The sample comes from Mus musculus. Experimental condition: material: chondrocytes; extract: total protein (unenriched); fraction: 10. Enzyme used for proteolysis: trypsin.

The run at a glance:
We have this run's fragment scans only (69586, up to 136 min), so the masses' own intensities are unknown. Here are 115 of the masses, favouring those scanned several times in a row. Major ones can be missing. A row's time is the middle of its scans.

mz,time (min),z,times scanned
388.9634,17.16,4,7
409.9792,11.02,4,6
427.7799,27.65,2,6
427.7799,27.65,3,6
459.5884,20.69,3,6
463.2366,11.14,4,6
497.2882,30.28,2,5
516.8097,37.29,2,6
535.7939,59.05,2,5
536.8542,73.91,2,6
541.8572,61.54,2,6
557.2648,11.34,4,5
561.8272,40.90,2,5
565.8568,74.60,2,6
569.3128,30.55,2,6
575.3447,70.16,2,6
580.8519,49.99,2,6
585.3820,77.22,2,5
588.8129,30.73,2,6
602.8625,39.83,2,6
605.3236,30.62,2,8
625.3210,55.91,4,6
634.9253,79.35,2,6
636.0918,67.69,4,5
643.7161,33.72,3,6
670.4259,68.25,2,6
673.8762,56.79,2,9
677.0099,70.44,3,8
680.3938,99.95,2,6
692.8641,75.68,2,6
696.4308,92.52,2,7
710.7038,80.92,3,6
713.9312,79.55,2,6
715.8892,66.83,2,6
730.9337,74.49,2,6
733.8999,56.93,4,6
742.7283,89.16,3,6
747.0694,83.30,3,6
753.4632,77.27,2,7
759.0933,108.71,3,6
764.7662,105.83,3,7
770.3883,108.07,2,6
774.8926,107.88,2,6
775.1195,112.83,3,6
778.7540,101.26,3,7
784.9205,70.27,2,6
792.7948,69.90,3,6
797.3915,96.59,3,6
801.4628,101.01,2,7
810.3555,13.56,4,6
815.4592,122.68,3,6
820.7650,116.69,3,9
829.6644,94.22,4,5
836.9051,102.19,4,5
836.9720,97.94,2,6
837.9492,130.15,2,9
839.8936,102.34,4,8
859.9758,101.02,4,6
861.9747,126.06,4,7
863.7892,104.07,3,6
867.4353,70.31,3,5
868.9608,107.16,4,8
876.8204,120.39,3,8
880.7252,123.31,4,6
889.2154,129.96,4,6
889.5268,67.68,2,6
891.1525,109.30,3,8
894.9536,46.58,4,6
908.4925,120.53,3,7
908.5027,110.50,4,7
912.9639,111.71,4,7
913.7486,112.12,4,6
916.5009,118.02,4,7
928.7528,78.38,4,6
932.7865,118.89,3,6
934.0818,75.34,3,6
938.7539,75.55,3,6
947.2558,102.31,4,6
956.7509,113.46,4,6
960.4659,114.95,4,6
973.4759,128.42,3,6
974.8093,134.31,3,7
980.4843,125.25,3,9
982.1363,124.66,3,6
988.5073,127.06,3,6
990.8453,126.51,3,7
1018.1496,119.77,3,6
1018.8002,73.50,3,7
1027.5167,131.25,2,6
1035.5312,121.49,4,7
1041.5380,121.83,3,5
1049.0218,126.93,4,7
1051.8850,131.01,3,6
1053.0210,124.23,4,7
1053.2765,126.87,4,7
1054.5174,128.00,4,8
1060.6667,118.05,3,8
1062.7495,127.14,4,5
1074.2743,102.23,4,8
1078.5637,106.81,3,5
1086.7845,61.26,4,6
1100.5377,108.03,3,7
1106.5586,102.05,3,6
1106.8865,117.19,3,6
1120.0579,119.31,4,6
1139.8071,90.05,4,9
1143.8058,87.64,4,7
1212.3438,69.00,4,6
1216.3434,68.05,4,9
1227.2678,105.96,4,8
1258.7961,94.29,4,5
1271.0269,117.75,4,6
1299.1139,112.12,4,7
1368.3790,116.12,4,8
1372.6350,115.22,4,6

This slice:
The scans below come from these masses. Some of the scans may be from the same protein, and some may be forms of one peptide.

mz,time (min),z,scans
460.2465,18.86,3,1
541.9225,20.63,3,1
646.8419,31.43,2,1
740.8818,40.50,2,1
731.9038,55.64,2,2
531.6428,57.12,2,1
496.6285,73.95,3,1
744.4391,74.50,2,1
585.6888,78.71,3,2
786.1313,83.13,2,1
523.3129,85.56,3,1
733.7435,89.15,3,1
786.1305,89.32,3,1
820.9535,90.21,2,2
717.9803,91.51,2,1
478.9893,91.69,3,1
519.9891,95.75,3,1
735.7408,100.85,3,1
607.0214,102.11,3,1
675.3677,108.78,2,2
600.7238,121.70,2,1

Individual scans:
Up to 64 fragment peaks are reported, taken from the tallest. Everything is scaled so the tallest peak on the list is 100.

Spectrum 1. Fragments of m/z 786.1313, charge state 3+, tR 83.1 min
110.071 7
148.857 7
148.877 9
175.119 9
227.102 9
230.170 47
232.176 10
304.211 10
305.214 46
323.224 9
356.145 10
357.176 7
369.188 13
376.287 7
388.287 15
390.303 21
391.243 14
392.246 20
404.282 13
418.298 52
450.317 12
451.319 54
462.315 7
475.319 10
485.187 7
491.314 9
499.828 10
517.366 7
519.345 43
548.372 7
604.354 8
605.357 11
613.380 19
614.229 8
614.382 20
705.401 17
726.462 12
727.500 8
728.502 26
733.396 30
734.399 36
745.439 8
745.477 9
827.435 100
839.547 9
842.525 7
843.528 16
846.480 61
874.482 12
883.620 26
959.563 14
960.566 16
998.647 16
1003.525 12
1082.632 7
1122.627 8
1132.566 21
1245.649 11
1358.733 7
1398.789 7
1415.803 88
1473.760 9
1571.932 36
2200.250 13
Best hit: (tmtpro)-LTPEEEEILN(deam)K(tmtpro)K(tmtpro)
Confidence: 0.99
Source protein: Small ribosomal subunit protein eS8 (Rps8, P62242)
Labelled peaks:
110.071 7 none
148.857 7 none
148.877 9 none
175.119 9 none
227.102 9 none
230.170 47 none
232.176 10 none
304.211 10 none
305.214 46 intact tag
323.224 9 none
356.145 10 internal PEE
357.176 7 none
369.188 13 none
376.287 7 none
388.287 15 none
390.303 21 a1
391.243 14 none
392.246 20 none
404.282 13 none
418.298 52 b1
450.317 12 none
451.319 54 y1
462.315 7 none
475.319 10 none
485.187 7 internal PEEE
491.314 9 y3-NH3^2
499.828 10 y3^2
517.366 7 none
519.345 43 b2
548.372 7 none
604.354 8 none
605.357 11 none
613.380 19 none
614.229 8 internal PEEEE
614.382 20 none
705.401 17 none
726.462 12 none
727.500 8 none
728.502 26 none
733.396 30 none
734.399 36 none
745.439 8 b4
745.477 9 none
827.435 100 none
839.547 9 none
842.525 7 none
843.528 16 none
846.480 61 none
874.482 12 b5
883.620 26 y2
959.563 14 none
960.566 16 none
998.647 16 y3
1003.525 12 b6
1082.632 7 none
1122.627 8 none
1132.566 21 b7
1245.649 11 b8
1358.733 7 b9
1398.789 7 none
1415.803 88 none
1473.760 9 b10
1571.932 36 none
2200.250 13 none

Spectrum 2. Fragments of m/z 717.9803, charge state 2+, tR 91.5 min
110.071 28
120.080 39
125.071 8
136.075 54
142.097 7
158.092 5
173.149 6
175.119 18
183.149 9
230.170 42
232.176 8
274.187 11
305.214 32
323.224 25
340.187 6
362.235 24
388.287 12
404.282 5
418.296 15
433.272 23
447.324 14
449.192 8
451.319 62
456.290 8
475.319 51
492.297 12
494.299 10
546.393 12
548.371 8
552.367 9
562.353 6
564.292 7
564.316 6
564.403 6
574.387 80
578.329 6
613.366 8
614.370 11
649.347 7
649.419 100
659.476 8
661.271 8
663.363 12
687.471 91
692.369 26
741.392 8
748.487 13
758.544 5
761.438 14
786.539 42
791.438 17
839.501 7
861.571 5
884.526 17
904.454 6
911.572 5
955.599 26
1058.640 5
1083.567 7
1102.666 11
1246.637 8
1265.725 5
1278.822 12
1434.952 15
Best hit: (tmtpro)-GLVLVPTK(tmtpro)
Confidence: 0.99
Source protein: Probable ATP-dependent RNA helicase DDX56 (Ddx56, Q9D0R4)
Labelled peaks:
110.071 28 none
120.080 39 none
125.071 8 none
136.075 54 none
142.097 7 none
158.092 5 none
173.149 6 none
175.119 18 none
183.149 9 none
230.170 42 none
232.176 8 none
274.187 11 none
305.214 32 intact tag
323.224 25 none
340.187 6 none
362.235 24 b1
388.287 12 none
404.282 5 none
418.296 15 none
433.272 23 none
447.324 14 a2
449.192 8 none
451.319 62 y1
456.290 8 none
475.319 51 b2
492.297 12 none
494.299 10 none
546.393 12 a3
548.371 8 none
552.367 9 y2
562.353 6 none
564.292 7 none
564.316 6 none
564.403 6 none
574.387 80 b3
578.329 6 none
613.366 8 none
614.370 11 none
649.347 7 none
649.419 100 y3
659.476 8 a4
661.271 8 none
663.363 12 none
687.471 91 b4
692.369 26 none
741.392 8 none
748.487 13 y4
758.544 5 a5
761.438 14 none
786.539 42 b5
791.438 17 none
839.501 7 none
861.571 5 y5
884.526 17 none
904.454 6 none
911.572 5 none
955.599 26 none
1058.640 5 none
1083.567 7 none
1102.666 11 none
1246.637 8 none
1265.725 5 none
1278.822 12 none
1434.952 15 p
Probably mixed in: (tmtpro)-SGDVYSFSVLEPDGC(cam)GR [z=3] - y1 175.12, y4 449.19, b3 564.29, y6 661.27, b4 663.36

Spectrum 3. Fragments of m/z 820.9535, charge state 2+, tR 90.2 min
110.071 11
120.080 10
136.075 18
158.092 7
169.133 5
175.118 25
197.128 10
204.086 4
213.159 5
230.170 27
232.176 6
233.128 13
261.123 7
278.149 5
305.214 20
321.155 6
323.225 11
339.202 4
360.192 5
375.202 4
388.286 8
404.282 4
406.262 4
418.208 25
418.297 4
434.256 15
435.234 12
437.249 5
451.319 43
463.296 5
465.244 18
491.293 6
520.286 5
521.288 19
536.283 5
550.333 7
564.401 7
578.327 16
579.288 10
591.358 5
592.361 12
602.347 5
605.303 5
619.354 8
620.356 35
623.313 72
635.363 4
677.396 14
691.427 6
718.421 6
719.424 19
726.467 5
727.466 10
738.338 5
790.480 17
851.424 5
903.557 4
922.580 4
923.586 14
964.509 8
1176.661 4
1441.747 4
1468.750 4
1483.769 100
Best hit: (tmtpro)-C(cam)IVLIDSTPYR
Confidence: 0.99
Source protein: Small ribosomal subunit protein eS8 (Rps8, P62242)
Labelled peaks:
110.071 11 none
120.080 10 none
136.075 18 imm(Y)
158.092 7 y1-NH3
169.133 5 none
175.118 25 y1
197.128 10 none
204.086 4 none
213.159 5 none
230.170 27 none
232.176 6 none
233.128 13 none
261.123 7 none
278.149 5 none
305.214 20 intact tag
321.155 6 y2-NH3
323.225 11 none
339.202 4 none
360.192 5 none
375.202 4 none
388.286 8 none
404.282 4 none
406.262 4 none
418.208 25 y3-NH3
418.297 4 none
434.256 15 none
435.234 12 y3
437.249 5 a1
451.319 43 none
463.296 5 none
465.244 18 b1
491.293 6 none
520.286 5 none
521.288 19 none
536.283 5 y4
550.333 7 a2
564.401 7 none
578.327 16 b2
579.288 10 none
591.358 5 none
592.361 12 none
602.347 5 none
605.303 5 y5-H2O
619.354 8 none
620.356 35 none
623.313 72 y5
635.363 4 none
677.396 14 b3
691.427 6 none
718.421 6 none
719.424 19 none
726.467 5 none
727.466 10 none
738.338 5 y6
790.480 17 b4
851.424 5 y7
903.557 4 b5
922.580 4 none
923.586 14 none
964.509 8 y8
1176.661 4 y10
1441.747 4 none
1468.750 4 none
1483.769 100 none

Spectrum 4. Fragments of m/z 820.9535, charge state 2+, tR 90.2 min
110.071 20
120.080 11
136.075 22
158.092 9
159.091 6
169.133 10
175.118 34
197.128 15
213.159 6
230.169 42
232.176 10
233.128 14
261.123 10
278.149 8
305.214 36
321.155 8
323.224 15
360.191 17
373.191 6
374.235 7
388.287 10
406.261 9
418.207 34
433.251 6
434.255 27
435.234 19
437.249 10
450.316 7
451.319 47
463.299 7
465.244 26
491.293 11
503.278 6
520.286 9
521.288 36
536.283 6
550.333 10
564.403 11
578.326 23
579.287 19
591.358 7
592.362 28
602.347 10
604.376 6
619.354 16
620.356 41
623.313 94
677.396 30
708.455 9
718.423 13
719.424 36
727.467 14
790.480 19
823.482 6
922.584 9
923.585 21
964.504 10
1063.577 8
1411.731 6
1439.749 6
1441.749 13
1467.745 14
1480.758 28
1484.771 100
Same precursor as scan 3 and at about the same time. Shared peaks include that scan's b2, b3, b4, y1, y3, y4, y5 and y8.
Best hit: (tmtpro)-C(cam)IVLIDSTPYR
Confidence: 0.99
Source protein: Small ribosomal subunit protein eS8 (Rps8, P62242)
Labelled peaks:
110.071 20 none
120.080 11 none
136.075 22 imm(Y)
158.092 9 y1-NH3
159.091 6 none
169.133 10 none
175.118 34 y1
197.128 15 none
213.159 6 none
230.169 42 none
232.176 10 none
233.128 14 none
261.123 10 none
278.149 8 none
305.214 36 intact tag
321.155 8 y2-NH3
323.224 15 none
360.191 17 none
373.191 6 none
374.235 7 none
388.287 10 none
406.261 9 none
418.207 34 y3-NH3
433.251 6 none
434.255 27 none
435.234 19 y3
437.249 10 a1
450.316 7 none
451.319 47 none
463.299 7 none
465.244 26 b1
491.293 11 none
503.278 6 none
520.286 9 none
521.288 36 none
536.283 6 y4
550.333 10 a2
564.403 11 none
578.326 23 b2
579.287 19 none
591.358 7 none
592.362 28 none
602.347 10 none
604.376 6 none
619.354 16 none
620.356 41 none
623.313 94 y5
677.396 30 b3
708.455 9 none
718.423 13 none
719.424 36 none
727.467 14 none
790.480 19 b4
823.482 6 none
922.584 9 none
923.585 21 none
964.504 10 y8
1063.577 8 y9
1411.731 6 none
1439.749 6 none
1441.749 13 none
1467.745 14 none
1480.758 28 none
1484.771 100 none

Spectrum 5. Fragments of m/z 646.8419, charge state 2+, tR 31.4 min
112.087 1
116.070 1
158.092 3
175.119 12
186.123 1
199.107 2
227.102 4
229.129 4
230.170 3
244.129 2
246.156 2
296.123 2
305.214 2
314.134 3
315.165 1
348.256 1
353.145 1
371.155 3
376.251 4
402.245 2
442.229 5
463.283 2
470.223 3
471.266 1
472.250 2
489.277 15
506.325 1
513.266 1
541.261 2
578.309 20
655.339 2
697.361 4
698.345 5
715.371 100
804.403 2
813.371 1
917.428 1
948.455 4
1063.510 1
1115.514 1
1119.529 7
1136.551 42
Best hit: (tmtpro)-ASDPESGVAR
Confidence: 0.99
Source protein: Probable ATP-dependent RNA helicase DDX56 (Ddx56, Q9D0R4)
Labelled peaks:
112.087 1 imm(R-NH3)
116.070 1 none
158.092 3 y1-NH3
175.119 12 y1
186.123 1 none
199.107 2 internal PE-CO
227.102 4 internal PE
229.129 4 y2-NH3
230.170 3 none
244.129 2 internal SGV
246.156 2 y2
296.123 2 internal PES-H2O
305.214 2 intact tag
314.134 3 internal PES
315.165 1 internal SGVA
348.256 1 a1
353.145 1 none
371.155 3 internal PESG
376.251 4 b1
402.245 2 y4
442.229 5 none
463.283 2 b2
470.223 3 internal PESGV
471.266 1 y5-H2O
472.250 2 y5-NH3
489.277 15 y5
506.325 1 none
513.266 1 none
541.261 2 internal PESGVA
578.309 20 b3
655.339 2 none
697.361 4 y7-H2O
698.345 5 y7-NH3
715.371 100 y7
804.403 2 b5
813.371 1 y8-NH3
917.428 1 y9
948.455 4 b7
1063.510 1 none
1115.514 1 none
1119.529 7 none
1136.551 42 none

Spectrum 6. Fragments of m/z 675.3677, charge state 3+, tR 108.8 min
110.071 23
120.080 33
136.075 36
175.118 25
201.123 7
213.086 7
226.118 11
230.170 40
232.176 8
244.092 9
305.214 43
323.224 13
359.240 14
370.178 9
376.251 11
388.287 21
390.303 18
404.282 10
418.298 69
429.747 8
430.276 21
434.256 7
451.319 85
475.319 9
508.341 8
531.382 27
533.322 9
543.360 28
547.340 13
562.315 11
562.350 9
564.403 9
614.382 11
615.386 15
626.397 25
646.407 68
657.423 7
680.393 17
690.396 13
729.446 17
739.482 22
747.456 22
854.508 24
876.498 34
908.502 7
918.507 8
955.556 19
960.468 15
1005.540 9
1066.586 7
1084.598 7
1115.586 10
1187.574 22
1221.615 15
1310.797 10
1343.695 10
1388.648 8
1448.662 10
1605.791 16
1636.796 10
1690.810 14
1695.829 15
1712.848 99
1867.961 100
Best hit: (tmtpro)-LLDTEETDLM(ox)LAALR
Confidence: 0.99
Source protein: Protein unc-45 homolog A (Unc45a, Q99KD5)
Labelled peaks:
110.071 23 none
120.080 33 none
136.075 36 none
175.118 25 y1
201.123 7 none
213.086 7 none
226.118 11 none
230.170 40 none
232.176 8 none
244.092 9 none
305.214 43 intact tag
323.224 13 none
359.240 14 y3
370.178 9 none
376.251 11 none
388.287 21 none
390.303 18 a1
404.282 10 none
418.298 69 b1
429.747 8 none
430.276 21 y4
434.256 7 none
451.319 85 none
475.319 9 none
508.341 8 none
531.382 27 b2
533.322 9 none
543.360 28 y5
547.340 13 none
562.315 11 none
562.350 9 none
564.403 9 none
614.382 11 none
615.386 15 none
626.397 25 y6-CH4SO
646.407 68 b3
657.423 7 none
680.393 17 none
690.396 13 y6
729.446 17 b4-H2O
739.482 22 y7-CH4SO
747.456 22 b4
854.508 24 y8-CH4SO
876.498 34 b5
908.502 7 none
918.507 8 y8
955.556 19 y9-CH4SO
960.468 15 none
1005.540 9 b6
1066.586 7 none
1084.598 7 y10-CH4SO
1115.586 10 none
1187.574 22 none
1221.615 15 b8
1310.797 10 none
1343.695 10 none
1388.648 8 none
1448.662 10 none
1605.791 16 none
1636.796 10 none
1690.810 14 none
1695.829 15 none
1712.848 99 none
1867.961 100 none

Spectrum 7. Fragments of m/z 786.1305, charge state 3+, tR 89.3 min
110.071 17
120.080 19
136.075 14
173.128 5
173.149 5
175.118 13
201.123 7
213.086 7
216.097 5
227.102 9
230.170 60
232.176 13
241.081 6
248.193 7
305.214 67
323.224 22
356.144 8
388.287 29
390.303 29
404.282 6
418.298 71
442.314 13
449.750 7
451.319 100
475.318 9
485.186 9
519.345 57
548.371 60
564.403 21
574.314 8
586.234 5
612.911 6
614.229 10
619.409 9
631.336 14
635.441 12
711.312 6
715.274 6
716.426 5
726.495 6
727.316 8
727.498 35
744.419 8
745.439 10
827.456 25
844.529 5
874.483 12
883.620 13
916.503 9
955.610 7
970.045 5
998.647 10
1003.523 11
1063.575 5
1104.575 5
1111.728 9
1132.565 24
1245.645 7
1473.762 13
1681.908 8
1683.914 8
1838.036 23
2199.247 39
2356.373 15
Same precursor as scan 1, but 6 min later. Shared peaks include scan 1's b5, b6, b7, b8, b10, y1, y2 and y3.
Best hit: (tmtpro)-LTPEEEEILN(deam)K(tmtpro)K(tmtpro)
Confidence: 0.99
Source protein: Small ribosomal subunit protein eS8 (Rps8, P62242)
Labelled peaks:
110.071 17 none
120.080 19 none
136.075 14 none
173.128 5 none
173.149 5 none
175.118 13 none
201.123 7 none
213.086 7 none
216.097 5 none
227.102 9 none
230.170 60 none
232.176 13 none
241.081 6 none
248.193 7 none
305.214 67 intact tag
323.224 22 none
356.144 8 internal PEE
388.287 29 none
390.303 29 a1
404.282 6 none
418.298 71 b1
442.314 13 y2^2
449.750 7 none
451.319 100 y1
475.318 9 none
485.186 9 internal PEEE
519.345 57 b2
548.371 60 none
564.403 21 none
574.314 8 none
586.234 5 none
612.911 6 y5^2
614.229 10 internal PEEEE
619.409 9 none
631.336 14 none
635.441 12 none
711.312 6 none
715.274 6 none
716.426 5 none
726.495 6 none
727.316 8 internal PEEEEI
727.498 35 none
744.419 8 none
745.439 10 b4
827.456 25 none
844.529 5 none
874.483 12 b5
883.620 13 y2
916.503 9 none
955.610 7 none
970.045 5 y11^2
998.647 10 y3
1003.523 11 b6
1063.575 5 none
1104.575 5 a7
1111.728 9 y4
1132.565 24 b7
1245.645 7 b8
1473.762 13 b10
1681.908 8 none
1683.914 8 none
1838.036 23 y10
2199.247 39 none
2356.373 15 p

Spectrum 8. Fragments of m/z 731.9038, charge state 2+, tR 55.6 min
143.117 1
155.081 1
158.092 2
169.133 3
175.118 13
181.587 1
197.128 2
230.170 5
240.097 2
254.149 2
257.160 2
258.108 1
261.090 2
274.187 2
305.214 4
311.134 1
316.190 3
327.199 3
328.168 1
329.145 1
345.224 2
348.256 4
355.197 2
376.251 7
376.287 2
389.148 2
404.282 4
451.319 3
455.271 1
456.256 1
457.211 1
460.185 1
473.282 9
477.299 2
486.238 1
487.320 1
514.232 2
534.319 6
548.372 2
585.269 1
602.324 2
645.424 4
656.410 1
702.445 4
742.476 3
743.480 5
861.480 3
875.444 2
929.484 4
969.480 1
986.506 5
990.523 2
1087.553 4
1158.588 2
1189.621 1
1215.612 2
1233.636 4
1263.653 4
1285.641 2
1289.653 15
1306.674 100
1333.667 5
Best hit: (tmtpro)-ATGPVMEQAVR
Confidence: 0.99
Source protein: Probable ATP-dependent RNA helicase DDX56 (Ddx56, Q9D0R4)
Labelled peaks:
143.117 1 none
155.081 1 none
158.092 2 y1-NH3
169.133 3 none
175.118 13 y1
181.587 1 none
197.128 2 none
230.170 5 none
240.097 2 none
254.149 2 internal GPV
257.160 2 y2-NH3
258.108 1 none
261.090 2 none
274.187 2 y2
305.214 4 intact tag
311.134 1 internal EQA-H2O
316.190 3 none
327.199 3 none
328.168 1 internal PVM
329.145 1 internal EQA
345.224 2 y3
348.256 4 a1
355.197 2 internal TGPV
376.251 7 b1
376.287 2 none
389.148 2 internal MEQ
404.282 4 none
451.319 3 none
455.271 1 y4-H2O
456.256 1 y4-NH3
457.211 1 internal PVME
460.185 1 internal MEQA
473.282 9 y4
477.299 2 b2
486.238 1 none
487.320 1 none
514.232 2 none
534.319 6 b3
548.372 2 none
585.269 1 internal PVMEQ
602.324 2 y5
645.424 4 none
656.410 1 none
702.445 4 none
742.476 3 none
743.480 5 none
861.480 3 b6
875.444 2 none
929.484 4 y8
969.480 1 y9-NH3
986.506 5 y9
990.523 2 b7
1087.553 4 y10
1158.588 2 none
1189.621 1 b9
1215.612 2 none
1233.636 4 none
1263.653 4 none
1285.641 2 none
1289.653 15 none
1306.674 100 none
1333.667 5 none

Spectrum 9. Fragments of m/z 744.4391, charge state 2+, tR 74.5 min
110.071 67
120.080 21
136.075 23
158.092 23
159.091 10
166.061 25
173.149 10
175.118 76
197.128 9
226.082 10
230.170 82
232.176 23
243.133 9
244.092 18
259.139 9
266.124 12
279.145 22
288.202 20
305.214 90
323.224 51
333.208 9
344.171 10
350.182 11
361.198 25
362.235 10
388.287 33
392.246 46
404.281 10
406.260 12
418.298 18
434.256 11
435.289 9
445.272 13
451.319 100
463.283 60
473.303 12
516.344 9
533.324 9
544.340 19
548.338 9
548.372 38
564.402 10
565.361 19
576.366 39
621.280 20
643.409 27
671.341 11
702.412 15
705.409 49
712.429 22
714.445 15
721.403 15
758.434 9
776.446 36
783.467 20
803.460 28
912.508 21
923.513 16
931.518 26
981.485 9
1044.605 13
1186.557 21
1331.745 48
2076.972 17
Best hit: (tmtpro)-SAIEAFNK(tmtpro)
Confidence: 0.99
Source protein: Signal recognition particle subunit SRP68 (Srp68, Q8BMA6)
Labelled peaks:
110.071 67 none
120.080 21 imm(F)
136.075 23 none
158.092 23 none
159.091 10 none
166.061 25 none
173.149 10 none
175.118 76 none
197.128 9 none
226.082 10 none
230.170 82 none
232.176 23 none
243.133 9 none
244.092 18 none
259.139 9 none
266.124 12 none
279.145 22 none
288.202 20 none
305.214 90 intact tag
323.224 51 none
333.208 9 none
344.171 10 none
350.182 11 none
361.198 25 none
362.235 10 none
388.287 33 none
392.246 46 b1
404.281 10 none
406.260 12 none
418.298 18 none
434.256 11 none
435.289 9 a2
445.272 13 b2-H2O
451.319 100 y1
463.283 60 b2
473.303 12 none
516.344 9 none
533.324 9 none
544.340 19 none
548.338 9 y2-NH3
548.372 38 a3
564.402 10 none
565.361 19 y2
576.366 39 b3
621.280 20 none
643.409 27 none
671.341 11 none
702.412 15 none
705.409 49 b4
712.429 22 y3
714.445 15 none
721.403 15 none
758.434 9 b5-H2O
776.446 36 b5
783.467 20 y4
803.460 28 none
912.508 21 y5
923.513 16 b6
931.518 26 none
981.485 9 none
1044.605 13 none
1186.557 21 none
1331.745 48 none
2076.972 17 none

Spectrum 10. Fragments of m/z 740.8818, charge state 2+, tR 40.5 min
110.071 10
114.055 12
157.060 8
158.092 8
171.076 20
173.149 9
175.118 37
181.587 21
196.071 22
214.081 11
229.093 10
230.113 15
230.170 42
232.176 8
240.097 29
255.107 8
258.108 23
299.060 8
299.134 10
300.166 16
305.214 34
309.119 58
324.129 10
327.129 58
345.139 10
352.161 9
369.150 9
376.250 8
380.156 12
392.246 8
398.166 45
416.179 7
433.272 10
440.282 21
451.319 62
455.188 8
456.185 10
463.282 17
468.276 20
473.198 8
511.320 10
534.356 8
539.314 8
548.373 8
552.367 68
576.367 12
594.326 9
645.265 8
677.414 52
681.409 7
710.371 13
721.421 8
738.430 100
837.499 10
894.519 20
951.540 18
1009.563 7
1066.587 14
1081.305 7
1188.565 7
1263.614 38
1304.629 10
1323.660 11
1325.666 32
Best hit: (ac)-AGSSAGGGGVGETK(tmtpro)
Confidence: 0.99
Source protein: Segment polarity protein dishevelled homolog DVL-2 (Dvl2, Q60838)
Labelled peaks:
110.071 10 none
114.055 12 b1
157.060 8 none
158.092 8 none
171.076 20 b2
173.149 9 none
175.118 37 none
181.587 21 none
196.071 22 none
214.081 11 none
229.093 10 internal GGGG
230.113 15 a3
230.170 42 none
232.176 8 none
240.097 29 b3-H2O
255.107 8 none
258.108 23 b3
299.060 8 none
299.134 10 none
300.166 16 none
305.214 34 intact tag
309.119 58 none
324.129 10 none
327.129 58 b4-H2O
345.139 10 b4
352.161 9 none
369.150 9 none
376.250 8 none
380.156 12 none
392.246 8 none
398.166 45 b5-H2O
416.179 7 b5
433.272 10 none
440.282 21 none
451.319 62 y1
455.188 8 b6-H2O
456.185 10 none
463.282 17 none
468.276 20 none
473.198 8 b6
511.320 10 none
534.356 8 y2-H2O
539.314 8 none
548.373 8 none
552.367 68 y2
576.367 12 none
594.326 9 none
645.265 8 none
677.414 52 none
681.409 7 y3
710.371 13 none
721.421 8 none
738.430 100 y4
837.499 10 y5
894.519 20 y6
951.540 18 y7
1009.563 7 none
1066.587 14 none
1081.305 7 none
1188.565 7 none
1263.614 38 none
1304.629 10 none
1323.660 11 none
1325.666 32 none

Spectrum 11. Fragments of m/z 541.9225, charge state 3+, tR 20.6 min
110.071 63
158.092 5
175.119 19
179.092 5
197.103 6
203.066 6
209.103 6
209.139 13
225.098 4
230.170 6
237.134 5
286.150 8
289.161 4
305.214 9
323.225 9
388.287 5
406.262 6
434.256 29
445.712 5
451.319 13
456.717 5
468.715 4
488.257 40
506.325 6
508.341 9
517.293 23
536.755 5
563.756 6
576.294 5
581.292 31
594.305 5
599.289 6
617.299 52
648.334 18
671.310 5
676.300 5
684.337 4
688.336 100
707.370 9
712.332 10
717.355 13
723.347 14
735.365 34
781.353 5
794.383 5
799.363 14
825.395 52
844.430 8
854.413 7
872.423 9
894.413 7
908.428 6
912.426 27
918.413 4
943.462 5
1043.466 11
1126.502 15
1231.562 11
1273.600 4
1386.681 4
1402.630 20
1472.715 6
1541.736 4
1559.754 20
Best hit: (tmtpro)-EM(ox)MSHAEGQQR
Confidence: 0.99
Source protein: Oxysterol-binding protein-related protein 11 (Osbpl11, Q8CI95)
Labelled peaks:
110.071 63 imm(H)
158.092 5 y1-NH3
175.119 19 y1
179.092 5 none
197.103 6 internal SH-CO
203.066 6 none
209.103 6 internal HA
209.139 13 none
225.098 4 internal SH
230.170 6 none
237.134 5 none
286.150 8 y2-NH3
289.161 4 none
305.214 9 intact tag
323.225 9 none
388.287 5 none
406.262 6 a1
434.256 29 b1
445.712 5 none
451.319 13 none
456.717 5 y8^2
468.715 4 b5^2
488.257 40 y4
506.325 6 none
508.341 9 none
517.293 23 b2-CH4SO
536.755 5 none
563.756 6 none
576.294 5 none
581.292 31 b2
594.305 5 none
599.289 6 y5-H2O
617.299 52 y5
648.334 18 b3-CH4SO
671.310 5 y6-NH3
676.300 5 none
684.337 4 a3
688.336 100 y6
707.370 9 none
712.332 10 b3
717.355 13 none
723.347 14 none
735.365 34 b4-CH4SO
781.353 5 b4-H2O
794.383 5 none
799.363 14 b4
825.395 52 y7
844.430 8 none
854.413 7 none
872.423 9 b5-CH4SO
894.413 7 y8-H2O
908.428 6 none
912.426 27 y8
918.413 4 b5-H2O
943.462 5 b6-CH4SO
1043.466 11 y9
1126.502 15 y10-CH4SO
1231.562 11 none
1273.600 4 none
1386.681 4 none
1402.630 20 none
1472.715 6 none
1541.736 4 none
1559.754 20 none

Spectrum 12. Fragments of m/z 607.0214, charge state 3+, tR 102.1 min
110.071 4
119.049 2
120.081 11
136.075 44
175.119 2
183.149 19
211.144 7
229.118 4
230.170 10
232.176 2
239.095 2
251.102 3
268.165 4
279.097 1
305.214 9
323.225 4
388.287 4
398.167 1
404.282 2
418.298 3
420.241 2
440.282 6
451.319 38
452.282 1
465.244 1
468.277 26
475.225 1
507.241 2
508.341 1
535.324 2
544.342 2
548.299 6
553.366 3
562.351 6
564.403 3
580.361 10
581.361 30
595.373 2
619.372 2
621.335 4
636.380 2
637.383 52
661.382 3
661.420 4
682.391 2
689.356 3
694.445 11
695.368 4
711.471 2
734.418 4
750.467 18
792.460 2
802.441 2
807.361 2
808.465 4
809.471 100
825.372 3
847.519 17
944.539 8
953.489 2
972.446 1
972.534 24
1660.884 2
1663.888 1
Best hit: (tmtpro)-YILDYPLGEK(tmtpro)
Confidence: 0.99
Source protein: Small subunit processome component 20 homolog (Utp20, Q5XG71)
Labelled peaks:
110.071 4 none
119.049 2 none
120.081 11 none
136.075 44 imm(Y)
175.119 2 none
183.149 19 internal PL-CO
211.144 7 internal PL
229.118 4 internal LD
230.170 10 none
232.176 2 none
239.095 2 none
251.102 3 internal DY-CO
268.165 4 internal PLG
279.097 1 internal DY
305.214 9 intact tag
323.225 4 none
388.287 4 none
398.167 1 none
404.282 2 none
418.298 3 none
420.241 2 none
440.282 6 a1
451.319 38 y1
452.282 1 none
465.244 1 none
468.277 26 b1
475.225 1 none
507.241 2 none
508.341 1 none
535.324 2 none
544.342 2 none
548.299 6 none
553.366 3 a2
562.351 6 y2-H2O
564.403 3 none
580.361 10 y2
581.361 30 b2
595.373 2 none
619.372 2 y3-H2O
621.335 4 none
636.380 2 none
637.383 52 y3
661.382 3 none
661.420 4 none
682.391 2 none
689.356 3 none
694.445 11 b3
695.368 4 none
711.471 2 none
734.418 4 none
750.467 18 y4
792.460 2 none
802.441 2 none
807.361 2 none
808.465 4 none
809.471 100 b4
825.372 3 none
847.519 17 y5
944.539 8 a5
953.489 2 none
972.446 1 none
972.534 24 b5
1660.884 2 none
1663.888 1 none

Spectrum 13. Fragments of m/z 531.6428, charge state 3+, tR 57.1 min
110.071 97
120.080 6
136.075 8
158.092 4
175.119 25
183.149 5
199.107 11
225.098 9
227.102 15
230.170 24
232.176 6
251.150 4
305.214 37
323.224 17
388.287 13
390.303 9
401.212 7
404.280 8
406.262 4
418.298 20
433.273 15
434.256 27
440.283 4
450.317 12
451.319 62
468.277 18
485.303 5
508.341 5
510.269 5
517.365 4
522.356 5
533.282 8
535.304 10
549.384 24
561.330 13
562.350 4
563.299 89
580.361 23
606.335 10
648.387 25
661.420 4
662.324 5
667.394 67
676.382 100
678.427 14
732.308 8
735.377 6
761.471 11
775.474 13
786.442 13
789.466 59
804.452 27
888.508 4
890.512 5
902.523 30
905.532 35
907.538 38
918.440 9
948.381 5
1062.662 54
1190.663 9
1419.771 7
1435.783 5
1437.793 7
Best hit: (tmtpro)-EELLHSEK(tmtpro)
Confidence: 0.99
Source protein: Probable ATP-dependent RNA helicase DDX56 (Ddx56, Q9D0R4)
Labelled peaks:
110.071 97 imm(H)
120.080 6 none
136.075 8 none
158.092 4 none
175.119 25 none
183.149 5 none
199.107 11 none
225.098 9 internal HS
227.102 15 none
230.170 24 none
232.176 6 none
251.150 4 internal LH
305.214 37 intact tag
323.224 17 none
388.287 13 none
390.303 9 none
401.212 7 none
404.280 8 none
406.262 4 a1
418.298 20 none
433.273 15 none
434.256 27 b1
440.283 4 none
450.317 12 none
451.319 62 y1
468.277 18 none
485.303 5 none
508.341 5 none
510.269 5 none
517.365 4 none
522.356 5 none
533.282 8 none
535.304 10 a2
549.384 24 none
561.330 13 none
562.350 4 y2-H2O
563.299 89 b2
580.361 23 y2
606.335 10 none
648.387 25 a3
661.420 4 none
662.324 5 none
667.394 67 y3
676.382 100 b3
678.427 14 none
732.308 8 none
735.377 6 none
761.471 11 a4
775.474 13 none
786.442 13 y4-H2O
789.466 59 b4
804.452 27 y4
888.508 4 none
890.512 5 none
902.523 30 none
905.532 35 none
907.538 38 none
918.440 9 none
948.381 5 none
1062.662 54 none
1190.663 9 none
1419.771 7 none
1435.783 5 none
1437.793 7 none

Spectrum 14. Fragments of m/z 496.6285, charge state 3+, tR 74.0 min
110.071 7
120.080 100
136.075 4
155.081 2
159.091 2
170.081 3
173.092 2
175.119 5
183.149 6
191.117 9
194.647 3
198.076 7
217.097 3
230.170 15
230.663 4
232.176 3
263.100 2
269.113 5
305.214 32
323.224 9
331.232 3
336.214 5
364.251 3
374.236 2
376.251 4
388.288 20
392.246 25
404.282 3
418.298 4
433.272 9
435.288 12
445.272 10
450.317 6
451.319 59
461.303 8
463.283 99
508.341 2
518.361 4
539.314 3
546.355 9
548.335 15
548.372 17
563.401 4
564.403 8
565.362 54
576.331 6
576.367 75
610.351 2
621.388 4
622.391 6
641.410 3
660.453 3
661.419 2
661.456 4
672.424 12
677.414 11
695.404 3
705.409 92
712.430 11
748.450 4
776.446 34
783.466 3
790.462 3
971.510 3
The same neutral mass as scan 9, in a different charge state. Recurring here: that scan's b2, b3, b4, b5, y1, y2, y3 and y4.
Best hit: (tmtpro)-SAIEAFNK(tmtpro)
Confidence: 0.99
Source protein: Signal recognition particle subunit SRP68 (Srp68, Q8BMA6)
Labelled peaks:
110.071 7 none
120.080 100 imm(F)
136.075 4 none
155.081 2 none
159.091 2 none
170.081 3 none
173.092 2 none
175.119 5 none
183.149 6 none
191.117 9 none
194.647 3 none
198.076 7 none
217.097 3 none
230.170 15 none
230.663 4 none
232.176 3 none
263.100 2 none
269.113 5 none
305.214 32 intact tag
323.224 9 none
331.232 3 none
336.214 5 none
364.251 3 a1
374.236 2 none
376.251 4 none
388.288 20 none
392.246 25 b1
404.282 3 none
418.298 4 none
433.272 9 none
435.288 12 a2
445.272 10 b2-H2O
450.317 6 none
451.319 59 y1
461.303 8 none
463.283 99 b2
508.341 2 none
518.361 4 none
539.314 3 none
546.355 9 none
548.335 15 y2-NH3
548.372 17 a3
563.401 4 none
564.403 8 none
565.362 54 y2
576.331 6 none
576.367 75 b3
610.351 2 none
621.388 4 none
622.391 6 none
641.410 3 none
660.453 3 none
661.419 2 none
661.456 4 none
672.424 12 none
677.414 11 a4
695.404 3 y3-NH3
705.409 92 b4
712.430 11 y3
748.450 4 a5
776.446 34 b5
783.466 3 y4
790.462 3 none
971.510 3 none

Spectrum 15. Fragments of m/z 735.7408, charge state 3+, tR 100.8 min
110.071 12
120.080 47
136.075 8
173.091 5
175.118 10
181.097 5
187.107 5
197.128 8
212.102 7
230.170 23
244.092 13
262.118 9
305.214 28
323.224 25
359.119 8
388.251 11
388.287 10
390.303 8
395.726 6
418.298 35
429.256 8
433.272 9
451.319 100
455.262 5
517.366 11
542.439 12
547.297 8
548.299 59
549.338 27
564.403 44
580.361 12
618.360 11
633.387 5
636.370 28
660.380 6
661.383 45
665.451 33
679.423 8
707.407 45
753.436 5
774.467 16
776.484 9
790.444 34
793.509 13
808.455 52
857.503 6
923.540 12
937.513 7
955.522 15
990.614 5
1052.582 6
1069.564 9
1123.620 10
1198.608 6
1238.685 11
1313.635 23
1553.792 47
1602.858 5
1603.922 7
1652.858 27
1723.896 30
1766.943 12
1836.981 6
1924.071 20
Best hit: (tmtpro)-LMSATFNEDVQTLK(tmtpro)
Confidence: 0.99
Source protein: Probable ATP-dependent RNA helicase DDX56 (Ddx56, Q9D0R4)
Labelled peaks:
110.071 12 none
120.080 47 imm(F)
136.075 8 none
173.091 5 internal AT
175.118 10 none
181.097 5 none
187.107 5 none
197.128 8 none
212.102 7 none
230.170 23 none
244.092 13 internal NE
262.118 9 internal FN
305.214 28 intact tag
323.224 25 none
359.119 8 internal NED
388.251 11 y4-H2O^2
388.287 10 none
390.303 8 a1
395.726 6 none
418.298 35 b1
429.256 8 none
433.272 9 none
451.319 100 y1
455.262 5 none
517.366 11 none
542.439 12 none
547.297 8 none
548.299 59 none
549.338 27 b2
564.403 44 y2
580.361 12 none
618.360 11 b3-H2O
633.387 5 none
636.370 28 b3
660.380 6 none
661.383 45 none
665.451 33 y3
679.423 8 none
707.407 45 b4
753.436 5 none
774.467 16 none
776.484 9 y4-NH3
790.444 34 b5-H2O
793.509 13 y4
808.455 52 b5
857.503 6 none
923.540 12 none
937.513 7 b6-H2O
955.522 15 b6
990.614 5 none
1052.582 6 none
1069.564 9 b7
1123.620 10 none
1198.608 6 b8
1238.685 11 none
1313.635 23 b9
1553.792 47 none
1602.858 5 none
1603.922 7 none
1652.858 27 none
1723.896 30 none
1766.943 12 none
1836.981 6 none
1924.071 20 none

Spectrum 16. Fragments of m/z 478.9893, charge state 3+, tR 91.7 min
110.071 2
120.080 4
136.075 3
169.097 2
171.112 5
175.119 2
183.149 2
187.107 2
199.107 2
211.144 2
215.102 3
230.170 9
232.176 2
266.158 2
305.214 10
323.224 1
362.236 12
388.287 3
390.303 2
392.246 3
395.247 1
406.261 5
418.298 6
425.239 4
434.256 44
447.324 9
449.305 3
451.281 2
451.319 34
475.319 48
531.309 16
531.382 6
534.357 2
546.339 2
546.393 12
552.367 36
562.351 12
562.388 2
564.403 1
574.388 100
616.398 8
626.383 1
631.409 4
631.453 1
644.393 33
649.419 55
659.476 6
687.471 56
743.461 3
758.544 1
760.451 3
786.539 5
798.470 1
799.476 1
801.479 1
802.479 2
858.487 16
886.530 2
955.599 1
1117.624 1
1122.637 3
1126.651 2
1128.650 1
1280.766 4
Same neutral mass as scan 2, at another charge and at about the same time. Shared peaks include that scan's b1, b2, b3, b4, b5, y1, y2 and y3.
Best hit: (tmtpro)-GLVLVPTK(tmtpro)
Confidence: 0.99
Source protein: Probable ATP-dependent RNA helicase DDX56 (Ddx56, Q9D0R4)
Labelled peaks:
110.071 2 none
120.080 4 none
136.075 3 none
169.097 2 none
171.112 5 internal PT-CO
175.119 2 none
183.149 2 none
187.107 2 none
199.107 2 internal PT
211.144 2 none
215.102 3 none
230.170 9 none
232.176 2 none
266.158 2 none
305.214 10 intact tag
323.224 1 none
362.236 12 b1
388.287 3 none
390.303 2 none
392.246 3 none
395.247 1 none
406.261 5 none
418.298 6 none
425.239 4 none
434.256 44 none
447.324 9 a2
449.305 3 none
451.281 2 none
451.319 34 y1
475.319 48 b2
531.309 16 none
531.382 6 none
534.357 2 y2-H2O
546.339 2 none
546.393 12 a3
552.367 36 y2
562.351 12 none
562.388 2 none
564.403 1 none
574.388 100 b3
616.398 8 none
626.383 1 none
631.409 4 y3-H2O
631.453 1 none
644.393 33 none
649.419 55 y3
659.476 6 a4
687.471 56 b4
743.461 3 none
758.544 1 a5
760.451 3 none
786.539 5 b5
798.470 1 none
799.476 1 none
801.479 1 none
802.479 2 none
858.487 16 none
886.530 2 none
955.599 1 none
1117.624 1 none
1122.637 3 none
1126.651 2 none
1128.650 1 none
1280.766 4 none

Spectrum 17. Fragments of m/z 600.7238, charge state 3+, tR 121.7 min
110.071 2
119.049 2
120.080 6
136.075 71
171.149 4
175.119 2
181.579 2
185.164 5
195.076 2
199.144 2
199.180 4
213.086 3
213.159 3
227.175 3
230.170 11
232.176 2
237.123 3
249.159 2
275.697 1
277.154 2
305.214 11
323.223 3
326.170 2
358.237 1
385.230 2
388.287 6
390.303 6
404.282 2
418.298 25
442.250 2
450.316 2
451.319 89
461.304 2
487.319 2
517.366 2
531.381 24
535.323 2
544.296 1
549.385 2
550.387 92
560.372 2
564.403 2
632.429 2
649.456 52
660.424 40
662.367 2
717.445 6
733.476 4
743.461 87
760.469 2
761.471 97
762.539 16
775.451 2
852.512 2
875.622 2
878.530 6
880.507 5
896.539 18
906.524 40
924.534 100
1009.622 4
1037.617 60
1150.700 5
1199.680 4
Best hit: (tmtpro)-LLETYLIVVK(tmtpro) as its M+1 isotope
Confidence: 0.99
Source protein: Small subunit processome component 20 homolog (Utp20, Q5XG71)
Labelled peaks:
110.071 2 none
119.049 2 none
120.080 6 none
136.075 71 imm(Y)
171.149 4 internal VV-CO
175.119 2 none
181.579 2 none
185.164 5 internal IV-CO
195.076 2 none
199.144 2 internal VV
199.180 4 internal LI-CO
213.086 3 none
213.159 3 internal IV
227.175 3 internal LI
230.170 11 none
232.176 2 none
237.123 3 none
249.159 2 internal YL-CO
275.697 1 y2^2
277.154 2 internal YL
305.214 11 intact tag
323.223 3 none
326.170 2 none
358.237 1 none
385.230 2 none
388.287 6 none
390.303 6 a1
404.282 2 none
418.298 25 b1
442.250 2 none
450.316 2 none
451.319 89 y1
461.304 2 none
487.319 2 none
517.366 2 none
531.381 24 b2
535.323 2 none
544.296 1 none
549.385 2 none
550.387 92 y2
560.372 2 none
564.403 2 none
632.429 2 a3
649.456 52 y3
660.424 40 b3
662.367 2 none
717.445 6 none
733.476 4 a4
743.461 87 b4-H2O
760.469 2 none
761.471 97 b4
762.539 16 y4
775.451 2 none
852.512 2 none
875.622 2 y5
878.530 6 none
880.507 5 none
896.539 18 a5
906.524 40 b5-H2O
924.534 100 b5
1009.622 4 a6
1037.617 60 b6
1150.700 5 b7
1199.680 4 none

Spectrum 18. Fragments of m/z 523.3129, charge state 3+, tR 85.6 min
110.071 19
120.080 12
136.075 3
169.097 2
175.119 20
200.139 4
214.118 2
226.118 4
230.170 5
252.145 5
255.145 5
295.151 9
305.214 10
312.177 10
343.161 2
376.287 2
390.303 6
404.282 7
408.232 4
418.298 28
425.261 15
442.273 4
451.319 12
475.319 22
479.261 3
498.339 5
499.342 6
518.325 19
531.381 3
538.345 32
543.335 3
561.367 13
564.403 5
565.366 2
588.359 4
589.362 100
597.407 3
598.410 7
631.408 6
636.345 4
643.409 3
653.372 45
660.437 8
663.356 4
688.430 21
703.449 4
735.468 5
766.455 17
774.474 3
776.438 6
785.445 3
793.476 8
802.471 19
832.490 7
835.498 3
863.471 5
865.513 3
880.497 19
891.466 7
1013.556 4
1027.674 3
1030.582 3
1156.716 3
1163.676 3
Best hit: (tmtpro)-LGNVNIDIIHR
Confidence: 0.99
Source protein: Small subunit processome component 20 homolog (Utp20, Q5XG71)
Labelled peaks:
110.071 19 imm(H)
120.080 12 none
136.075 3 none
169.097 2 none
175.119 20 y1
200.139 4 none
214.118 2 internal NV
226.118 4 none
230.170 5 none
252.145 5 none
255.145 5 none
295.151 9 y2-NH3
305.214 10 intact tag
312.177 10 y2
343.161 2 internal NID
376.287 2 none
390.303 6 a1
404.282 7 none
408.232 4 y3-NH3
418.298 28 b1
425.261 15 y3
442.273 4 none
451.319 12 none
475.319 22 b2
479.261 3 internal DIIH
498.339 5 none
499.342 6 none
518.325 19 none
531.381 3 none
538.345 32 y4
543.335 3 none
561.367 13 a3
564.403 5 none
565.366 2 none
588.359 4 none
589.362 100 b3
597.407 3 none
598.410 7 none
631.408 6 none
636.345 4 y5-NH3
643.409 3 none
653.372 45 y5
660.437 8 a4
663.356 4 none
688.430 21 b4
703.449 4 none
735.468 5 none
766.455 17 y6
774.474 3 a5
776.438 6 none
785.445 3 b5-NH3
793.476 8 none
802.471 19 b5
832.490 7 none
835.498 3 none
863.471 5 y7-NH3
865.513 3 none
880.497 19 y7
891.466 7 none
1013.556 4 b7-NH3
1027.674 3 none
1030.582 3 b7
1156.716 3 none
1163.676 3 none

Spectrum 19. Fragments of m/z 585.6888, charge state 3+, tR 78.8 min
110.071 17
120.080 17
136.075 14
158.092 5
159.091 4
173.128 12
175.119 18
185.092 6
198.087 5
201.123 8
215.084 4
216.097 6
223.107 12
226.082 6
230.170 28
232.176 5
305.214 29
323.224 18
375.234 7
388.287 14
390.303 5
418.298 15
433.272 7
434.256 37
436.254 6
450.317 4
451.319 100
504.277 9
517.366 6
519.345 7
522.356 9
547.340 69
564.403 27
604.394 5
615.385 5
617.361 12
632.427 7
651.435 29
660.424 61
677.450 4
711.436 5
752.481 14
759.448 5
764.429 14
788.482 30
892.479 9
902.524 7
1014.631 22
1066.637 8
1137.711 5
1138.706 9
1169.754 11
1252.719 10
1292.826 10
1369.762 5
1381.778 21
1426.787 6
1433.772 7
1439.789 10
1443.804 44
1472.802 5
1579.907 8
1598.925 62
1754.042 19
Best hit: (tmtpro)-EILQNTTSLK(tmtpro)
Confidence: 0.99
Source protein: Small subunit processome component 20 homolog (Utp20, Q5XG71)
Labelled peaks:
110.071 17 none
120.080 17 none
136.075 14 none
158.092 5 none
159.091 4 none
173.128 12 none
175.119 18 none
185.092 6 none
198.087 5 none
201.123 8 none
215.084 4 none
216.097 6 none
223.107 12 none
226.082 6 none
230.170 28 none
232.176 5 none
305.214 29 intact tag
323.224 18 none
375.234 7 none
388.287 14 none
390.303 5 none
418.298 15 none
433.272 7 none
434.256 37 b1
436.254 6 none
450.317 4 none
451.319 100 y1
504.277 9 none
517.366 6 none
519.345 7 a2
522.356 9 none
547.340 69 b2
564.403 27 y2
604.394 5 none
615.385 5 none
617.361 12 none
632.427 7 a3
651.435 29 y3
660.424 61 b3
677.450 4 none
711.436 5 none
752.481 14 y4
759.448 5 none
764.429 14 none
788.482 30 b4
892.479 9 none
902.524 7 b5
1014.631 22 none
1066.637 8 none
1137.711 5 none
1138.706 9 none
1169.754 11 none
1252.719 10 none
1292.826 10 none
1369.762 5 none
1381.778 21 none
1426.787 6 none
1433.772 7 none
1439.789 10 none
1443.804 44 none
1472.802 5 none
1579.907 8 none
1598.925 62 none
1754.042 19 none

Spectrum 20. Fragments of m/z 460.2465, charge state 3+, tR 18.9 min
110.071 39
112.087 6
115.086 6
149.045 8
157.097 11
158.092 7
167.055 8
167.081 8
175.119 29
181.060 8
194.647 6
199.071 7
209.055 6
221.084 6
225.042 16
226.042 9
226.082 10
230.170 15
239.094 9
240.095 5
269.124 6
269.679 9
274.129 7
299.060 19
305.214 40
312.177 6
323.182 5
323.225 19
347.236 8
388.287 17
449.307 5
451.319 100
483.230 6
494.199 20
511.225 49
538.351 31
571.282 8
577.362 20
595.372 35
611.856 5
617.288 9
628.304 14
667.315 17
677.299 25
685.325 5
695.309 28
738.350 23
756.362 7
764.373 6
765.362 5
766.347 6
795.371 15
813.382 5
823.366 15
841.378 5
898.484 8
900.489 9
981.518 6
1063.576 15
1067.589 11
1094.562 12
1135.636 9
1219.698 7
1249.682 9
Best hit: ENERPSAGSK(tmtpro)
Confidence: 0.99
Source protein: Signal recognition particle subunit SRP68 (Srp68, Q8BMA6)
Labelled peaks:
110.071 39 none
112.087 6 imm(R-NH3)
115.086 6 none
149.045 8 none
157.097 11 none
158.092 7 none
167.055 8 none
167.081 8 none
175.119 29 none
181.060 8 none
194.647 6 none
199.071 7 none
209.055 6 none
221.084 6 none
225.042 16 none
226.042 9 none
226.082 10 b2-H2O
230.170 15 none
239.094 9 none
240.095 5 none
269.124 6 none
269.679 9 y2^2
274.129 7 none
299.060 19 none
305.214 40 intact tag
312.177 6 none
323.182 5 none
323.225 19 none
347.236 8 none
388.287 17 none
449.307 5 none
451.319 100 y1
483.230 6 none
494.199 20 none
511.225 49 b4-H2O
538.351 31 y2
571.282 8 none
577.362 20 y3-H2O
595.372 35 y3
611.856 5 none
617.288 9 none
628.304 14 none
667.315 17 none
677.299 25 none
685.325 5 none
695.309 28 b6-H2O
738.350 23 none
756.362 7 none
764.373 6 none
765.362 5 none
766.347 6 b7-H2O
795.371 15 none
813.382 5 a8
823.366 15 b8-H2O
841.378 5 b8
898.484 8 none
900.489 9 none
981.518 6 none
1063.576 15 none
1067.589 11 none
1094.562 12 none
1135.636 9 y8
1219.698 7 none
1249.682 9 y9

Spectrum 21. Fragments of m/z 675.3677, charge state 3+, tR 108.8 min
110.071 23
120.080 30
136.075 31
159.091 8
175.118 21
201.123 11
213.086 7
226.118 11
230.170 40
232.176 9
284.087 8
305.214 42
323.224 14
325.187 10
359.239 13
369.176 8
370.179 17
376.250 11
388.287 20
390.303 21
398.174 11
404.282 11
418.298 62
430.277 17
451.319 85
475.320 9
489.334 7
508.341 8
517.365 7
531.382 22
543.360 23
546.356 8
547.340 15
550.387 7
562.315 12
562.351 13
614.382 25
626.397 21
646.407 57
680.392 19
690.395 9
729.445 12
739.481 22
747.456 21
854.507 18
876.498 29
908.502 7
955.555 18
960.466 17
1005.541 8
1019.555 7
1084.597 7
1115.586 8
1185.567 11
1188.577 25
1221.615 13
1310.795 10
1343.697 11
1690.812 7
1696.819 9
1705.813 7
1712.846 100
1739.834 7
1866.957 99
Same precursor as scan 6 and at about the same time. Shared peaks include scan 6's b5, b6, b8, y1, y3, y4, y5 and y6.
Best hit: (tmtpro)-LLDTEETDLM(ox)LAALR
Confidence: 0.99
Source protein: Protein unc-45 homolog A (Unc45a, Q99KD5)
Labelled peaks:
110.071 23 none
120.080 30 none
136.075 31 none
159.091 8 none
175.118 21 y1
201.123 11 none
213.086 7 none
226.118 11 none
230.170 40 none
232.176 9 none
284.087 8 none
305.214 42 intact tag
323.224 14 none
325.187 10 none
359.239 13 y3
369.176 8 none
370.179 17 none
376.250 11 none
388.287 20 none
390.303 21 a1
398.174 11 none
404.282 11 none
418.298 62 b1
430.277 17 y4
451.319 85 none
475.320 9 none
489.334 7 none
508.341 8 none
517.365 7 none
531.382 22 b2
543.360 23 y5
546.356 8 none
547.340 15 none
550.387 7 none
562.315 12 none
562.351 13 none
614.382 25 none
626.397 21 y6-CH4SO
646.407 57 b3
680.392 19 none
690.395 9 y6
729.445 12 b4-H2O
739.481 22 y7-CH4SO
747.456 21 b4
854.507 18 y8-CH4SO
876.498 29 b5
908.502 7 none
955.555 18 y9-CH4SO
960.466 17 none
1005.541 8 b6
1019.555 7 y9
1084.597 7 y10-CH4SO
1115.586 8 none
1185.567 11 none
1188.577 25 none
1221.615 13 b8
1310.795 10 none
1343.697 11 none
1690.812 7 none
1696.819 9 none
1705.813 7 none
1712.846 100 none
1739.834 7 none
1866.957 99 none

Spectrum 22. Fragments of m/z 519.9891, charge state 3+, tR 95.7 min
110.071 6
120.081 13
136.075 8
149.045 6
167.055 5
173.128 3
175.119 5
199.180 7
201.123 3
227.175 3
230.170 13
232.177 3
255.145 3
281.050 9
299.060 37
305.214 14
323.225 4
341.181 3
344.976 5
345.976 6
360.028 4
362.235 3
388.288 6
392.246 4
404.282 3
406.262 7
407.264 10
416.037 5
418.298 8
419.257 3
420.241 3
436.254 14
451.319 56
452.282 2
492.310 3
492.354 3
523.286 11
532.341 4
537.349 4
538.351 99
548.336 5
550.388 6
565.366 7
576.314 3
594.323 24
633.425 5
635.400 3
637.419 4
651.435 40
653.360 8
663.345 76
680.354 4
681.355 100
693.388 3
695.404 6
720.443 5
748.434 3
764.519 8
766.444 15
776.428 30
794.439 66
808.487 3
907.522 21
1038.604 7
Best hit: (tmtpro)-MSASILLSK(tmtpro)
Confidence: 0.99
Source protein: Protein unc-45 homolog A (Unc45a, Q99KD5)
Labelled peaks:
110.071 6 none
120.081 13 none
136.075 8 none
149.045 6 none
167.055 5 none
173.128 3 internal SI-CO
175.119 5 none
199.180 7 internal IL-CO
201.123 3 internal SI
227.175 3 internal IL
230.170 13 none
232.177 3 none
255.145 3 none
281.050 9 none
299.060 37 none
305.214 14 intact tag
323.225 4 none
341.181 3 none
344.976 5 none
345.976 6 none
360.028 4 none
362.235 3 none
388.288 6 none
392.246 4 none
404.282 3 none
406.262 7 none
407.264 10 none
416.037 5 none
418.298 8 none
419.257 3 none
420.241 3 none
436.254 14 b1
451.319 56 y1
452.282 2 none
492.310 3 none
492.354 3 none
523.286 11 b2
532.341 4 none
537.349 4 none
538.351 99 y2
548.336 5 none
550.388 6 none
565.366 7 none
576.314 3 b3-H2O
594.323 24 b3
633.425 5 y3-H2O
635.400 3 none
637.419 4 none
651.435 40 y3
653.360 8 a4
663.345 76 b4-H2O
680.354 4 none
681.355 100 b4
693.388 3 none
695.404 6 none
720.443 5 none
748.434 3 none
764.519 8 y4
766.444 15 a5
776.428 30 b5-H2O
794.439 66 b5
808.487 3 none
907.522 21 b6
1038.604 7 none

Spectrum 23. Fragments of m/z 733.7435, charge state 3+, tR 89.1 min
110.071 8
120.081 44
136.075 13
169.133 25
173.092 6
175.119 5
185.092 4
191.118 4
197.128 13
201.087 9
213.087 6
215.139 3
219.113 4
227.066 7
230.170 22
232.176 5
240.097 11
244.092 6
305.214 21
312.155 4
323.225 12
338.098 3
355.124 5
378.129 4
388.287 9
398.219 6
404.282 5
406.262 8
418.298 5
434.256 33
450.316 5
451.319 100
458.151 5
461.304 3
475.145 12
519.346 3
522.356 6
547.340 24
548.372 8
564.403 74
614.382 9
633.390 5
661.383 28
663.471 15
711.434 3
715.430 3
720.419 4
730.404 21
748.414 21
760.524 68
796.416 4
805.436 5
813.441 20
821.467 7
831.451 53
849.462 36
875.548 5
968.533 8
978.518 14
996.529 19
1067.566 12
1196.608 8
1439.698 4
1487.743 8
Best hit: (tmtpro)-ELNSTFAEQDPVLK(tmtpro)
Confidence: 0.99
Source protein: Small subunit processome component 20 homolog (Utp20, Q5XG71)
Labelled peaks:
110.071 8 none
120.081 44 imm(F)
136.075 13 none
169.133 25 internal PV-CO
173.092 6 internal AE-CO
175.119 5 none
185.092 4 internal DP-CO
191.118 4 internal FA-CO
197.128 13 internal PV
201.087 9 internal AE
213.087 6 internal DP
215.139 3 none
219.113 4 internal FA
227.066 7 none
230.170 22 none
232.176 5 none
240.097 11 none
244.092 6 internal QD
305.214 21 intact tag
312.155 4 internal DPV
323.225 12 none
338.098 3 none
355.124 5 none
378.129 4 none
388.287 9 none
398.219 6 none
404.282 5 none
406.262 8 a1
418.298 5 none
434.256 33 b1
450.316 5 none
451.319 100 y1
458.151 5 none
461.304 3 none
475.145 12 none
519.346 3 a2
522.356 6 none
547.340 24 b2
548.372 8 none
564.403 74 y2
614.382 9 none
633.390 5 a3
661.383 28 b3
663.471 15 y3
711.434 3 none
715.430 3 none
720.419 4 a4
730.404 21 b4-H2O
748.414 21 b4
760.524 68 y4
796.416 4 none
805.436 5 none
813.441 20 none
821.467 7 a5
831.451 53 b5-H2O
849.462 36 b5
875.548 5 y5
968.533 8 a6
978.518 14 b6-H2O
996.529 19 b6
1067.566 12 b7
1196.608 8 b8
1439.698 4 b10
1487.743 8 none

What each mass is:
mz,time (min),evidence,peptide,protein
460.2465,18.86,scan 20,ENERPSAGSK(tmtpro),Srp68
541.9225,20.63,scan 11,(tmtpro)-EM(ox)MSHAEGQQR,Osbpl11
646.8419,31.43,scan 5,(tmtpro)-ASDPESGVAR,Ddx56
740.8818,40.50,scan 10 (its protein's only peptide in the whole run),(ac)-AGSSAGGGGVGETK(tmtpro),Dvl2 (rests on one peptide)
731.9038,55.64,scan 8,(tmtpro)-ATGPVMEQAVR,Ddx56
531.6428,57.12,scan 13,(tmtpro)-EELLHSEK(tmtpro),Ddx56
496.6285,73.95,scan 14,(tmtpro)-SAIEAFNK(tmtpro),Srp68
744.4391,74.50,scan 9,(tmtpro)-SAIEAFNK(tmtpro),Srp68
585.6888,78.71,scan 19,(tmtpro)-EILQNTTSLK(tmtpro),Utp20
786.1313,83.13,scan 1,(tmtpro)-LTPEEEEILN(deam)K(tmtpro)K(tmtpro),Rps8
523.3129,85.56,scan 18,(tmtpro)-LGNVNIDIIHR,Utp20
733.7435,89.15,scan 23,(tmtpro)-ELNSTFAEQDPVLK(tmtpro),Utp20
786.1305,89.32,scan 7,(tmtpro)-LTPEEEEILN(deam)K(tmtpro)K(tmtpro),Rps8
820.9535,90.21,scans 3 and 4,(tmtpro)-C(cam)IVLIDSTPYR,Rps8
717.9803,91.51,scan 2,(tmtpro)-GLVLVPTK(tmtpro),Ddx56
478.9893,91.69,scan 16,(tmtpro)-GLVLVPTK(tmtpro),Ddx56
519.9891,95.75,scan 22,(tmtpro)-MSASILLSK(tmtpro),Unc45a
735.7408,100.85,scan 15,(tmtpro)-LMSATFNEDVQTLK(tmtpro),Ddx56
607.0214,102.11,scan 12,(tmtpro)-YILDYPLGEK(tmtpro),Utp20
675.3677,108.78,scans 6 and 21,(tmtpro)-LLDTEETDLM(ox)LAALR,Unc45a
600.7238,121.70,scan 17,(tmtpro)-LLETYLIVVK(tmtpro) as its M+1 isotope,Utp20

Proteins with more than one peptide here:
- Scans 1, 3, 4 and 7: 2 peptides of Small ribosomal subunit protein eS8 (Rps8, P62242). These scans cover residues 100-110 and 129-140 of its 208 residues.
- Scans 2, 5, 8, 13, 15 and 16: 5 peptides of Probable ATP-dependent RNA helicase DDX56 (Ddx56, Q9D0R4). These scans cover residues 74-92, 195-208, 338-347 and 452-459 of its 546 residues.
- Scans 6, 21 and 22: 2 peptides of Protein unc-45 homolog A (Unc45a, Q99KD5). These scans cover residues 203-217 and 369-377 of its 944 residues.
- Scans 9, 14 and 20: 2 peptides of Signal recognition particle subunit SRP68 (Srp68, Q8BMA6). These scans cover residues 39-48 and 205-212 of its 625 residues.
- Scans 12, 17, 18, 19 and 23: 5 peptides of Small subunit processome component 20 homolog (Utp20, Q5XG71). These scans cover residues 23-33, 322-331, 1986-1995, 2271-2280 and 2680-2693 of its 2788 residues.